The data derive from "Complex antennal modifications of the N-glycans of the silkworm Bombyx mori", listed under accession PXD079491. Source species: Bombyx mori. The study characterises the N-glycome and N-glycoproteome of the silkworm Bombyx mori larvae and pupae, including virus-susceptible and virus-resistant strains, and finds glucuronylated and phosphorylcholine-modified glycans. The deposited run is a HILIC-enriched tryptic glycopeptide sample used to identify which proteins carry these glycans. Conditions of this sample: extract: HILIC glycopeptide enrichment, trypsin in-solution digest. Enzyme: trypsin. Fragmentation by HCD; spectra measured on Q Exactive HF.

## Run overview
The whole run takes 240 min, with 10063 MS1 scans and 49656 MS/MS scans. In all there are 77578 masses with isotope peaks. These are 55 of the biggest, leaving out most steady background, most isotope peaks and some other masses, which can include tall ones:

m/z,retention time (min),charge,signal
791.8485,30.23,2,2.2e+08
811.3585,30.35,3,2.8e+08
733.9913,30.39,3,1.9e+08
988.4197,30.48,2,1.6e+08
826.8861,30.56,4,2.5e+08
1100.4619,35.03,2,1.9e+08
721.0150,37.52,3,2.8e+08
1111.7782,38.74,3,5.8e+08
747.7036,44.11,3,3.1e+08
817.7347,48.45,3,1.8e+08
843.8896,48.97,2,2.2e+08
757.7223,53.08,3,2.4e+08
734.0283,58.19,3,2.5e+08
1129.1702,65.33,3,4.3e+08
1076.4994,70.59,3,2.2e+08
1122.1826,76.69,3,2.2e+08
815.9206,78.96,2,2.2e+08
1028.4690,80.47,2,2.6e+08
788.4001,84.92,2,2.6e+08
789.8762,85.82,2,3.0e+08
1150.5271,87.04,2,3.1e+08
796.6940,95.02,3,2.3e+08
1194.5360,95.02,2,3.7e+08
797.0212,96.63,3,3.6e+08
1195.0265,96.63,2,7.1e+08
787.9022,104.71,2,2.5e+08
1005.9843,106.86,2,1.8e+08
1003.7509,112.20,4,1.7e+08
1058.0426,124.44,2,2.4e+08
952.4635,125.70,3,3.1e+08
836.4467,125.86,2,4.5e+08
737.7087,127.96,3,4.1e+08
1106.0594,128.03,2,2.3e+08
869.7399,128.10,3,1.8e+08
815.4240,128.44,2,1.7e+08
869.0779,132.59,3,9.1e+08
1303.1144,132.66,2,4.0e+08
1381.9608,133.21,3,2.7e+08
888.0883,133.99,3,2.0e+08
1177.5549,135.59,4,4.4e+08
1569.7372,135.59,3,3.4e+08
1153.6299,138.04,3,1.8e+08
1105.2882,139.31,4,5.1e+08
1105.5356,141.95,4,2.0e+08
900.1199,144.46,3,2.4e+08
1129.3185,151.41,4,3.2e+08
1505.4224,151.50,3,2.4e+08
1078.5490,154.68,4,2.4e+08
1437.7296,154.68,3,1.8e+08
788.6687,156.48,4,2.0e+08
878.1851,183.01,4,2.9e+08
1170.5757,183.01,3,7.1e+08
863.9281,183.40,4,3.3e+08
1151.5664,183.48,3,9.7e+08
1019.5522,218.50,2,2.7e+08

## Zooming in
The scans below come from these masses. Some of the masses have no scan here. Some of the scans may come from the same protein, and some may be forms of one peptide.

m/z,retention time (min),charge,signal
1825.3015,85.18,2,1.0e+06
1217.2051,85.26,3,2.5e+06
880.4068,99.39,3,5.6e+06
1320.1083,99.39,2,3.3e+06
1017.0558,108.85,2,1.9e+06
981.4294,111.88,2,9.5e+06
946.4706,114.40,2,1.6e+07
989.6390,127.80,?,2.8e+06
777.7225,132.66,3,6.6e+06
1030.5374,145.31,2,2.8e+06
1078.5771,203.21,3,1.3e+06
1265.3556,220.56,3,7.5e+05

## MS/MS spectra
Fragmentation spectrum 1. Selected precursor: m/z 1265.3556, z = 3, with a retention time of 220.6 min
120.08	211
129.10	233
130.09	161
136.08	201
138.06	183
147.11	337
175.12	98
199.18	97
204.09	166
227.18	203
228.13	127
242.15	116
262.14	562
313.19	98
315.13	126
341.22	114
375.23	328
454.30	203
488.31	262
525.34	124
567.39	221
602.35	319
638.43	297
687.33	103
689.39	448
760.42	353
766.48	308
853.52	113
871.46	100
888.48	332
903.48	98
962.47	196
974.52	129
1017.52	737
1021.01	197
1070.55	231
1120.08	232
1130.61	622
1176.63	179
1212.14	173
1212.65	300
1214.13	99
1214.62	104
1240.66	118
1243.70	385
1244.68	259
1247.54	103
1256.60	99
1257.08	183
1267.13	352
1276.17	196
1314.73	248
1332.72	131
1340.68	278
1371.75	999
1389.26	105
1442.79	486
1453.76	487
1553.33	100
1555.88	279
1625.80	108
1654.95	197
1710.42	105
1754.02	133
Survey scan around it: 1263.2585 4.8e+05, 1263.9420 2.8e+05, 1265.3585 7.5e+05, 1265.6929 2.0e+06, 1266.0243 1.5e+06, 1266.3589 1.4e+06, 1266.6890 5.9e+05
Proposed peptide: LLVQLAQSQDDEIGDGTTGVVVLAGALLEQASNLLDK (0.99)
Protein: T-complex protein 1 subunit epsilon (101743807, A0A8R1WPM8)
Annotation: {"147.11": "y1", "262.14": "y2", "375.23": "y3", "488.31": "y4", "602.35": "y5", "689.39": "y6", "760.42": "y7", "888.48": "y8", "1017.52": "y9", "1130.61": "y10", "1243.70": "y11", "1314.73": "y12", "1371.75": "y13", "1442.79": "y14", "1555.88": "y15", "1654.95": "y16", "1754.02": "y17", "227.18": "b2", "454.30": "b4", "567.39": "b5", "638.43": "b6", "766.48": "b7", "853.52": "b8", "1340.68": "b12", "1453.76": "b13", "1625.80": "b15", "129.10": "y1-H2O", "130.09": "y1-NH3", "871.46": "y8-NH3", "199.18": "a2", "228.13": "int VQ", "242.15": "int QL", "313.19": "int QLA", "341.22": "int LVQ"}

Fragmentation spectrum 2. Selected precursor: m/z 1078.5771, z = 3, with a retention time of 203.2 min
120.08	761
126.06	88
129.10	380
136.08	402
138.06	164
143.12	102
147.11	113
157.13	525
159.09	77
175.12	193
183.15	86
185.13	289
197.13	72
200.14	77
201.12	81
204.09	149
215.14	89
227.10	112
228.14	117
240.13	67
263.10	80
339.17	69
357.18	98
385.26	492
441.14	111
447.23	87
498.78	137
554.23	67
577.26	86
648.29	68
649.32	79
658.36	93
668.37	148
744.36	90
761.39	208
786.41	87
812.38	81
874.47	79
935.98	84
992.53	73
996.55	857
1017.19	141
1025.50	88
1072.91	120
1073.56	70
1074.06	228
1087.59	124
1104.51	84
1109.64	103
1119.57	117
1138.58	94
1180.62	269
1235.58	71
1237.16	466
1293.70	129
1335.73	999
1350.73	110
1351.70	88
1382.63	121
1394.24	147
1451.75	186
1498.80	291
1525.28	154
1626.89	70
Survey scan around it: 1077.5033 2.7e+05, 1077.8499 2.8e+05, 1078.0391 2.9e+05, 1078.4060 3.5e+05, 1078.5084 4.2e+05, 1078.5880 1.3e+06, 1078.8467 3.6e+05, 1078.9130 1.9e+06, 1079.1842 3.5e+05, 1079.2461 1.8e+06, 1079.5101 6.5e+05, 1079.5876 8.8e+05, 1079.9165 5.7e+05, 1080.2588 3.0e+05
Proposed peptide: ALFDSNIINVYLDEKYPEIPLQASDPLR (0.99)
Protein: Glutathione S-transferase omega 1 (692819, Q2F689)
Annotation: {"175.12": "y1", "385.26": "y3", "658.36": "y6", "786.41": "y7", "996.55": "y9", "498.78": "y9 2+", "1109.64": "y10", "1335.73": "y12", "668.37": "y12 2+", "1498.80": "y13", "1626.89": "y14", "935.98": "y16 2+", "992.53": "y17 2+", "1074.06": "y18 2+", "1180.62": "y20 2+", "1237.16": "y21 2+", "1293.70": "y22 2+", "1350.73": "y23 2+", "1394.24": "y24 2+", "1451.75": "y25 2+", "1525.28": "y26 2+", "1017.19": "y26 3+", "185.13": "b2", "447.23": "b4", "761.39": "b7", "874.47": "b8", "1087.59": "b10", "1119.57": "b19 2+", "744.36": "b7-NH3", "157.13": "a2", "200.14": "int NI-CO", "227.10": "int PE", "228.14": "int NI", "263.10": "int FD", "120.08": "immonium F", "136.08": "immonium Y"}

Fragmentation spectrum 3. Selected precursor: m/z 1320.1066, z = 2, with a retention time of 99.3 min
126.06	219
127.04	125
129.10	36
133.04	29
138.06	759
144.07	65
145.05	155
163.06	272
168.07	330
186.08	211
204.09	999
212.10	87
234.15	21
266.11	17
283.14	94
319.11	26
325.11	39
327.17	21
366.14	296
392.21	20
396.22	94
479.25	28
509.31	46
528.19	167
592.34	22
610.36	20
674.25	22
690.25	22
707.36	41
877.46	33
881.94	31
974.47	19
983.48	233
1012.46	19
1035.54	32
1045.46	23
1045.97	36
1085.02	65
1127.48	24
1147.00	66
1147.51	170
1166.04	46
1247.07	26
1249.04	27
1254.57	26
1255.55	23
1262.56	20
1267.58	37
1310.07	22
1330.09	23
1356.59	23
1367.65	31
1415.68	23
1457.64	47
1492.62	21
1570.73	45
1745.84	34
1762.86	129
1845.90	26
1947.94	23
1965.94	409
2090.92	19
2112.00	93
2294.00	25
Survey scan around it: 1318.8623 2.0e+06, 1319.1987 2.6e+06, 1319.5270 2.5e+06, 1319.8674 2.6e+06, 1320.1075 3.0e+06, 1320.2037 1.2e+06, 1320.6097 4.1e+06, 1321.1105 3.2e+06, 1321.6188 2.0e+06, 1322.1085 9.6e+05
Proposed peptide: NPAIITTQDFENASNK carrying about 876 Da of N-glycan of unsettled composition (0.90)
Protein: Uncharacterized protein (A0A8R2DJC1)
Annotation: {"1254.57": "y11", "1367.65": "y12", "212.10": "b2", "283.14": "b3", "396.22": "b4", "509.31": "b5", "610.36": "b6", "1415.68": "b13", "129.10": "y1-H2O", "266.11": "b3-NH3", "138.06": "ox HexNAc fragment", "144.07": "ox HexNAc fragment", "168.07": "ox HexNAc-2H2O", "186.08": "ox HexNAc-H2O", "204.09": "ox HexNAc", "366.14": "ox HexHexNAc", "528.19": "ox Hex2HexNAc", "881.94": "Y0 2+", "983.48": "Y1 2+", "1085.02": "Y2 2+", "1166.04": "Y3 2+", "1247.07": "Y4 2+", "1762.86": "Y0", "1965.94": "Y1", "2112.00": "Y1+Fuc"}

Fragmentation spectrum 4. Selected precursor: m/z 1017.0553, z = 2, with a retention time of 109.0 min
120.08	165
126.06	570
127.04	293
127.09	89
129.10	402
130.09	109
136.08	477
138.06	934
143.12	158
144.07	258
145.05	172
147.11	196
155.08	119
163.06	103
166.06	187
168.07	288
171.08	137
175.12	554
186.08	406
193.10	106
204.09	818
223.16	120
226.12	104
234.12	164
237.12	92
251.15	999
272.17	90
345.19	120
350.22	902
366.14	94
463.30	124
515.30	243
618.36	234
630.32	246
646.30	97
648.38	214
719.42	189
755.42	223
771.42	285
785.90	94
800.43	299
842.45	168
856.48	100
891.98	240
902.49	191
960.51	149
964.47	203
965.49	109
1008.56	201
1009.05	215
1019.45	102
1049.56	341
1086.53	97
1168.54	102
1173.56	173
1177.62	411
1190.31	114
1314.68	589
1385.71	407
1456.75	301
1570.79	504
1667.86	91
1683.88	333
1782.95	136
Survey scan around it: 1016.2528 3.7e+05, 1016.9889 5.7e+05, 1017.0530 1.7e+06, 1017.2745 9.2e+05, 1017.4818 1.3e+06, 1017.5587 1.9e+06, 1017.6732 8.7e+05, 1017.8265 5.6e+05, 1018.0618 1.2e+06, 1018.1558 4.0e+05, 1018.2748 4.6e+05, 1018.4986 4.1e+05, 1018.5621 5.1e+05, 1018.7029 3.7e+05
Proposed peptide: LHVINAAHQFFHGSTVVR (0.99)
Protein: GMP synthase (glutamine-hydrolyzing) (A0A8R1WHW2)
Annotation: {"175.12": "y1", "618.36": "y6", "755.42": "y7", "902.49": "y8", "1049.56": "y9", "1177.62": "y10", "1314.68": "y11", "1385.71": "y12", "1456.75": "y13", "1570.79": "y14", "785.90": "y14 2+", "1683.88": "y15", "842.45": "y15 2+", "1782.95": "y16", "891.98": "y16 2+", "960.51": "y17 2+", "251.15": "b2", "350.22": "b3", "463.30": "b4", "648.38": "b6", "719.42": "b7", "856.48": "b8", "223.16": "a2", "120.08": "immonium F"}

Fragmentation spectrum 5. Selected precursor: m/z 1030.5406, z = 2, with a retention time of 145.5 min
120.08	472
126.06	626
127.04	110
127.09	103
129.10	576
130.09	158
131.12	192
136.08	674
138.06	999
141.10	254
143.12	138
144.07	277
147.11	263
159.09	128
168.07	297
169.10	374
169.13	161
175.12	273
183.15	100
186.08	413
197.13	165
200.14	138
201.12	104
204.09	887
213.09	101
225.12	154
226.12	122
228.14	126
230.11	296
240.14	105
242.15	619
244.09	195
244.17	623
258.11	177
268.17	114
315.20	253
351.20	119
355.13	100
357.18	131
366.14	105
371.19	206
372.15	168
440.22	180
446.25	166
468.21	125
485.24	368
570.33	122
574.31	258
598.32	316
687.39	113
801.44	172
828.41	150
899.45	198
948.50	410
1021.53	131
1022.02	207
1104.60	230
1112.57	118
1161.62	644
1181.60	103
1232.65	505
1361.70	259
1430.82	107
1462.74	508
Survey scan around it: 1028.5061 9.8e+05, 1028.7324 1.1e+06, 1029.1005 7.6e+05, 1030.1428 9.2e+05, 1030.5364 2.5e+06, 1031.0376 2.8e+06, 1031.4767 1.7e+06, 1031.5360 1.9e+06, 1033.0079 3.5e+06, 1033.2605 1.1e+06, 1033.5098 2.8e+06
Proposed peptide: IQENITEAGGVFNIQMAPK (0.99)
Protein: Eukaryotic translation initiation factor 2 subunit 1 (693063, A0A8R2C5J5)
Annotation: {"147.11": "y1", "244.17": "y2", "315.20": "y3", "446.25": "y4", "574.31": "y5", "687.39": "y6", "801.44": "y7", "948.50": "y8", "1104.60": "y10", "1161.62": "y11", "1232.65": "y12", "1361.70": "y13", "1462.74": "y14", "242.15": "b2", "371.19": "b3", "485.24": "b4", "598.32": "b5", "828.41": "b7", "899.45": "b8", "1112.57": "b11", "129.10": "y1-H2O", "130.09": "y1-NH3", "225.12": "b2-NH3", "468.21": "b4-NH3", "570.33": "a5", "1021.53": "prec-H2O 2+", "1022.02": "prec-NH3 2+", "141.10": "int AP-CO", "169.10": "int AP", "200.14": "int NI-CO", "228.14": "int NI", "230.11": "int QE-CO", "244.09": "int EN", "258.11": "int QE", "357.18": "int ENI", "372.15": "int QEN", "120.08": "immonium F"}

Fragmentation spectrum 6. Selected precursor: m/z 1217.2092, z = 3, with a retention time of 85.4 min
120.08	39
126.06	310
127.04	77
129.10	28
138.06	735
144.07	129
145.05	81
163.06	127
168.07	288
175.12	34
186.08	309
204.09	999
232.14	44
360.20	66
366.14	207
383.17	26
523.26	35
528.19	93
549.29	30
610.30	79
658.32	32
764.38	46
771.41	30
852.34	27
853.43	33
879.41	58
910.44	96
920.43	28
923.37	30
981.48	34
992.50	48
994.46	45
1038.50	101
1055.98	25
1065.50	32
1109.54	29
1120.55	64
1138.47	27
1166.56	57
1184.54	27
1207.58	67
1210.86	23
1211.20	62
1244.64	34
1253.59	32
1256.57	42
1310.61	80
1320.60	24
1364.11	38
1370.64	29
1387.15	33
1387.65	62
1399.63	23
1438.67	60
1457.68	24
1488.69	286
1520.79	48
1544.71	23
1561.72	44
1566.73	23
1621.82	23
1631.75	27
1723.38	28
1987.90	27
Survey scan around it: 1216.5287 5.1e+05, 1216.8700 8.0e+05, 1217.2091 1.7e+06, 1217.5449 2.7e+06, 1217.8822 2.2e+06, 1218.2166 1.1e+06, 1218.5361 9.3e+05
Proposed peptide: SLQSNQIEAGN(HexNAc2Hex2Fuc1)SSSYSGALDSQSSVEK (0.90)
Protein: alpha-1,2-Mannosidase (A0A8R2R0K5)
Annotation: {"549.29": "y5", "764.38": "y7", "879.41": "y8", "992.50": "y9", "1120.55": "y11", "1207.58": "y12", "1370.64": "y13", "1457.68": "y14", "1544.71": "y15", "1631.75": "y16", "658.32": "b6", "771.41": "b7", "129.10": "y1-H2O", "523.26": "y10-H2O 2+", "138.06": "ox HexNAc fragment", "144.07": "ox HexNAc fragment", "168.07": "ox HexNAc-2H2O", "186.08": "ox HexNAc-H2O", "204.09": "ox HexNAc", "366.14": "ox HexHexNAc", "528.19": "ox Hex2HexNAc", "1387.15": "Y0 2+", "1488.69": "Y1 2+", "1561.72": "Y1+Fuc 2+", "1387.65": "Y0 2+ isotope"}

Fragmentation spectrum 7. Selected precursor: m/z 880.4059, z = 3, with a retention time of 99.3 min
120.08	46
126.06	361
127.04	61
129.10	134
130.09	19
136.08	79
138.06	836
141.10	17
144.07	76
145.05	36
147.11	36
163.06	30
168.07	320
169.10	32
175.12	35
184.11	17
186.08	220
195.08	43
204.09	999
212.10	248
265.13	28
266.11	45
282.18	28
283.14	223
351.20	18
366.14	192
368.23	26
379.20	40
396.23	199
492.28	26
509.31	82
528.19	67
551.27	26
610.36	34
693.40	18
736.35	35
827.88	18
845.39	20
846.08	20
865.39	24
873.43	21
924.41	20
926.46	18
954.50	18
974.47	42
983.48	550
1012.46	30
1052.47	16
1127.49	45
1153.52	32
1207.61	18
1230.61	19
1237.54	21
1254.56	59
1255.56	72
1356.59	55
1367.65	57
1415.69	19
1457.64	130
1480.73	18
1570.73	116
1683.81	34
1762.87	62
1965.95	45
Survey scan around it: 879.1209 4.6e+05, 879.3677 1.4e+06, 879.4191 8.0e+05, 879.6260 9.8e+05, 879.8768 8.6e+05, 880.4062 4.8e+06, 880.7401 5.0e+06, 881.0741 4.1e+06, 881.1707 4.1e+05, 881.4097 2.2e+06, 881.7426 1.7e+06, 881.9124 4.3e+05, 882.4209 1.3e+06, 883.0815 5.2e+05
Proposed peptide: NPAIITTQDFENASNK, glycosylated (about 876 Da of glycan, composition uncertain) (0.90)
Protein: Uncharacterized protein (A0A8R2DJC1)
Annotation: {"147.11": "y1", "924.41": "y8", "1052.47": "y9", "1153.52": "y10", "1254.56": "y11", "1367.65": "y12", "1480.73": "y13", "212.10": "b2", "283.14": "b3", "396.23": "b4", "509.31": "b5", "610.36": "b6", "954.50": "b9", "1230.61": "b11", "1415.69": "b13", "129.10": "y1-H2O", "130.09": "y1-NH3", "1237.54": "y11-NH3", "195.08": "b2-NH3", "265.13": "b3-H2O", "266.11": "b3-NH3", "379.20": "b4-NH3", "492.28": "b5-NH3", "693.40": "b7-H2O", "184.11": "a2", "368.23": "a4", "138.06": "ox HexNAc fragment", "144.07": "ox HexNAc fragment", "168.07": "ox HexNAc-2H2O", "186.08": "ox HexNAc-H2O", "204.09": "ox HexNAc", "366.14": "ox HexHexNAc", "528.19": "ox Hex2HexNAc", "983.48": "Y1 2+", "1762.87": "Y0", "1965.95": "Y1", "141.10": "int PA-CO", "169.10": "int PA", "282.18": "int PAI", "120.08": "immonium F", "1255.56": "y11 isotope"}

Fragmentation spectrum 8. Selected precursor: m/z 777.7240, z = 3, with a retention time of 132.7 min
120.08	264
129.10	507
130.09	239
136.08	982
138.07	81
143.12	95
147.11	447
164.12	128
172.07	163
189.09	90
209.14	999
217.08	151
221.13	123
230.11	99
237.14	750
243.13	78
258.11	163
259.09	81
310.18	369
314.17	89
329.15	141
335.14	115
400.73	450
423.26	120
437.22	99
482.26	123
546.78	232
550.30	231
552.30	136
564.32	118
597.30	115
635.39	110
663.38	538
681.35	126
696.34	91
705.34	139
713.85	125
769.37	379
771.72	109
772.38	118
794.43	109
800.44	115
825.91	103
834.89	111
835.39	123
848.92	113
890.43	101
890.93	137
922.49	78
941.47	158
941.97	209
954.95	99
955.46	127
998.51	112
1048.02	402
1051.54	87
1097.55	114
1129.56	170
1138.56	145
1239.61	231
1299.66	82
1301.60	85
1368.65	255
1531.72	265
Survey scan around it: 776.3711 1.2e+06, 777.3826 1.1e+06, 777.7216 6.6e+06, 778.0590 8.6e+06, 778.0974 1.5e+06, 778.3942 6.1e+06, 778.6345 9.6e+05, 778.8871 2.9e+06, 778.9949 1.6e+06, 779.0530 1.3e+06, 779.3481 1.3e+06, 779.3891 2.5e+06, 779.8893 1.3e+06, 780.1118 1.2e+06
Proposed peptide: HVAELLHYETSEQLEELYK (0.99)
Protein: Eukaryotic translation initiation factor 2 subunit 1 (693063, A0A8R2C5J5)
Annotation: {"147.11": "y1", "310.18": "y2", "423.26": "y3", "552.30": "y4", "681.35": "y5", "794.43": "y6", "922.49": "y7", "1051.54": "y8", "1138.56": "y9", "1239.61": "y10", "1368.65": "y11", "1531.72": "y12", "834.89": "y13 2+", "1048.02": "y17 2+", "1097.55": "y18 2+", "237.14": "b2", "437.22": "b4", "550.30": "b5", "663.38": "b6", "800.44": "b7", "400.73": "b7 2+", "482.26": "b8 2+", "546.78": "b9 2+", "597.30": "b10 2+", "705.34": "b12 2+", "769.37": "b13 2+", "825.91": "b14 2+", "890.43": "b15 2+", "954.95": "b16 2+", "129.10": "y1-H2O", "130.09": "y1-NH3", "696.34": "b12-H2O 2+", "209.14": "a2", "635.39": "a6", "771.72": "prec-H2O 3+", "189.09": "int TS", "217.08": "int SE", "230.11": "int EQ-CO", "243.13": "int EL", "258.11": "int EQ", "259.09": "int EE", "314.17": "int AEL", "136.08": "immonium Y", "835.39": "y13 2+ isotope", "890.93": "b15 2+ isotope", "955.46": "b16 2+ isotope"}

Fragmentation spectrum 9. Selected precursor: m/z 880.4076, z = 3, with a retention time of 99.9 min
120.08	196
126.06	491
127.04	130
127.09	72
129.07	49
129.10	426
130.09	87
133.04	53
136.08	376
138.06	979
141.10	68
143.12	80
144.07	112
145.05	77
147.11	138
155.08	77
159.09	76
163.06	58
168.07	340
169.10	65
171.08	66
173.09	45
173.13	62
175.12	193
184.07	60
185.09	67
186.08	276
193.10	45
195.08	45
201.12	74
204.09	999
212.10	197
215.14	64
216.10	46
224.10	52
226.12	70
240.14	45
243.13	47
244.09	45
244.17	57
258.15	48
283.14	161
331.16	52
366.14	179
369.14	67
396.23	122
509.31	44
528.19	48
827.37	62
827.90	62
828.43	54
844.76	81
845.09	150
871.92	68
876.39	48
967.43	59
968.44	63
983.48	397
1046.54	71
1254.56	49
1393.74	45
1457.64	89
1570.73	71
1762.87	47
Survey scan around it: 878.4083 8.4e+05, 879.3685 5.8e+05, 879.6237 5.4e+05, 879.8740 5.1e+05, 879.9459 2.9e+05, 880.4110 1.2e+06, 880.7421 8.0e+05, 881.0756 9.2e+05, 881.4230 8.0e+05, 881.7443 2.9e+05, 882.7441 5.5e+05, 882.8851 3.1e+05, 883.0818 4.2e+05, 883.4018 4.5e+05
Proposed peptide: NPAIITTQDFENASNK with an N-glycan of about 876 Da, composition not settled (0.90)
Protein: Uncharacterized protein (A0A8R2DJC1)
Annotation: {"147.11": "y1", "1254.56": "y11", "212.10": "b2", "283.14": "b3", "396.23": "b4", "509.31": "b5", "129.10": "y1-H2O", "130.09": "y1-NH3", "331.16": "y3-NH3", "195.08": "b2-NH3", "138.06": "ox HexNAc fragment", "144.07": "ox HexNAc fragment", "168.07": "ox HexNAc-2H2O", "186.08": "ox HexNAc-H2O", "204.09": "ox HexNAc", "366.14": "ox HexHexNAc", "528.19": "ox Hex2HexNAc", "983.48": "Y1 2+", "1762.87": "Y0", "141.10": "int PA-CO", "169.10": "int PA", "215.14": "int IT", "216.10": "int QD-CO", "244.09": "int QD", "120.08": "immonium F"}

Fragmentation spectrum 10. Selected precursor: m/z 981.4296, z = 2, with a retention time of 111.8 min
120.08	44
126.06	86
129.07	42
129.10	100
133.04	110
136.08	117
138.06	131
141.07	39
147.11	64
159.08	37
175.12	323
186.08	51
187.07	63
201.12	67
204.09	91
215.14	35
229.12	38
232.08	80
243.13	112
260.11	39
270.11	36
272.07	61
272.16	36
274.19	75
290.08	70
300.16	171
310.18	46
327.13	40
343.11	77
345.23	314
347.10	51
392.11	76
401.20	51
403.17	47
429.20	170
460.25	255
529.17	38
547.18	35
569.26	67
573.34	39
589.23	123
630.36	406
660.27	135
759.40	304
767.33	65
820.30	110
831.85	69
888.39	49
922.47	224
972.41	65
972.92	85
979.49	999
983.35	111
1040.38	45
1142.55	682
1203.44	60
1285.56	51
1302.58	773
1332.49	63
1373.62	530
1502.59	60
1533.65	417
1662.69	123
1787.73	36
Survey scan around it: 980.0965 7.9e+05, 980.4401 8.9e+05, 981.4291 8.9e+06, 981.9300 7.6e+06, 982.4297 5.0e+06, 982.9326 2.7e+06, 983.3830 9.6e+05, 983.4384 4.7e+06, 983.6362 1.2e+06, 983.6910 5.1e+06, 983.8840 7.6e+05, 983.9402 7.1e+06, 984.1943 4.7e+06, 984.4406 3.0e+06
Proposed peptide: ADIEC(cam)AC(cam)YGYEGIDAVR (0.99)
Protein: Eukaryotic translation initiation factor 2 subunit 1 (693063, A0A8R2C5J5)
Annotation: {"175.12": "y1", "274.19": "y2", "345.23": "y3", "460.25": "y4", "573.34": "y5", "630.36": "y6", "759.40": "y7", "922.47": "y8", "979.49": "y9", "1142.55": "y10", "1302.58": "y11", "1373.62": "y12", "1533.65": "y13", "767.33": "y13 2+", "1662.69": "y14", "831.85": "y14 2+", "888.39": "y15 2+", "187.07": "b2", "300.16": "b3", "429.20": "b4", "589.23": "b5", "660.27": "b6", "820.30": "b7", "1040.38": "b9", "1203.44": "b10", "1332.49": "b11", "1502.59": "b13", "1787.73": "b16", "1285.56": "y11-NH3", "159.08": "a2", "272.16": "a3", "401.20": "a4", "972.41": "prec-H2O 2+", "972.92": "prec-NH3 2+", "201.12": "int DI-CO", "215.14": "int IE-CO", "229.12": "int DI", "232.08": "int C(cam)A", "243.13": "int IE", "272.07": "int EC(cam)-H2O", "290.08": "int EC(cam)", "392.11": "int C(cam)AC(cam)", "403.17": "int IEC(cam)", "133.04": "immonium C(cam)", "136.08": "immonium Y"}

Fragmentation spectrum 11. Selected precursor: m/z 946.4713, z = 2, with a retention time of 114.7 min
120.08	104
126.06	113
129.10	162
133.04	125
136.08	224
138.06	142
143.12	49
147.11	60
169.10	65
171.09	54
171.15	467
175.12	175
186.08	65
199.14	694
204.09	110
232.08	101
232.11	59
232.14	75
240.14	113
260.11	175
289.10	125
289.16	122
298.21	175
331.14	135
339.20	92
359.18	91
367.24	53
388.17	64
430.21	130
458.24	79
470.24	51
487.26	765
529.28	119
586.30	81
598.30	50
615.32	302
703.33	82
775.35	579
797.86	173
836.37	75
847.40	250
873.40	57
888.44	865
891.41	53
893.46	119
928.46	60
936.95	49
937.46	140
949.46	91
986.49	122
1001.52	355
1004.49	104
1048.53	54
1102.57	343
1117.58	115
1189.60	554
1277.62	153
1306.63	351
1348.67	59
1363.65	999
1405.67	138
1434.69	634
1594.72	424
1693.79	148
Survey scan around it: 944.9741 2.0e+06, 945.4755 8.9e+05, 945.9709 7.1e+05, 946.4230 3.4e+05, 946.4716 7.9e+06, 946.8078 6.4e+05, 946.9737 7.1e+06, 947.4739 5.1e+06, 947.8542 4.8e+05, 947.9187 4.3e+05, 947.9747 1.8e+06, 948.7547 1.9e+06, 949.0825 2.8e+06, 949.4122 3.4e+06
Proposed peptide: QADDLATQVLTQSGC(cam)AGR selected as M+1 (0.55); or none of these (0.45)
Protein: GMP synthase (glutamine-hydrolyzing) (A0A8R1WHW2), if the peptide is right
Annotation: {"175.12": "y1", "232.14": "y2", "836.37": "y8", "949.46": "y9", "1048.53": "y10", "1277.62": "y12", "1348.67": "y13", "936.95": "prec-H2O 2+", "133.04": "immonium C(cam)", "937.46": "prec-H2O 2+ isotope"}

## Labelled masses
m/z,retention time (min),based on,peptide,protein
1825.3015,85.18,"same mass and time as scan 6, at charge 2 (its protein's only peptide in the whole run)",SLQSNQIEAGN(HexNAc2Hex2Fuc1)SSSYSGALDSQSSVEK,"alpha-1,2-Mannosidase (A0A8R2R0K5) (rests on one peptide)"
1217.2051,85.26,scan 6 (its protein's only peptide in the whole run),SLQSNQIEAGN(HexNAc2Hex2Fuc1)SSSYSGALDSQSSVEK,"alpha-1,2-Mannosidase (A0A8R2R0K5) (rests on one peptide)"
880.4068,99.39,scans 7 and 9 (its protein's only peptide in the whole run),NPAIITTQDFENASNK plus an N-glycan near 876 Da; its composition is open,Uncharacterized protein (A0A8R2DJC1) (rests on one peptide)
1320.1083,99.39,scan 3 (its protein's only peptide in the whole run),"NPAIITTQDFENASNK, glycosylated (about 876 Da of glycan, composition uncertain)",Uncharacterized protein (A0A8R2DJC1) (rests on one peptide)
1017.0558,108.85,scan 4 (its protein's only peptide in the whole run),LHVINAAHQFFHGSTVVR,GMP synthase (glutamine-hydrolyzing) (A0A8R1WHW2) (rests on one peptide)
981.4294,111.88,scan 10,ADIEC(cam)AC(cam)YGYEGIDAVR,Eukaryotic translation initiation factor 2 subunit 1 (A0A8R2C5J5)
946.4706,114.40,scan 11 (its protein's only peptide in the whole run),QADDLATQVLTQSGC(cam)AGR selected as M+1 (uncertain),"GMP synthase (glutamine-hydrolyzing) (A0A8R1WHW2), if the peptide is right (rests on one peptide)"
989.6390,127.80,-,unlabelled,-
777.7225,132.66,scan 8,HVAELLHYETSEQLEELYK,Eukaryotic translation initiation factor 2 subunit 1 (A0A8R2C5J5)
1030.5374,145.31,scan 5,IQENITEAGGVFNIQMAPK,Eukaryotic translation initiation factor 2 subunit 1 (A0A8R2C5J5)
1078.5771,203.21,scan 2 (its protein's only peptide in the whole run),ALFDSNIINVYLDEKYPEIPLQASDPLR,Glutathione S-transferase omega 1 (Q2F689) (rests on one peptide)
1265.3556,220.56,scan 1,LLVQLAQSQDDEIGDGTTGVVVLAGALLEQASNLLDK,T-complex protein 1 subunit epsilon (A0A8R1WPM8)

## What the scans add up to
- Scans 5, 8 and 10: 3 peptides of Eukaryotic translation initiation factor 2 subunit 1 (693063, A0A8R2C5J5). These scans cover residues 113-131, 191-207 and 256-274 of its 332 residues.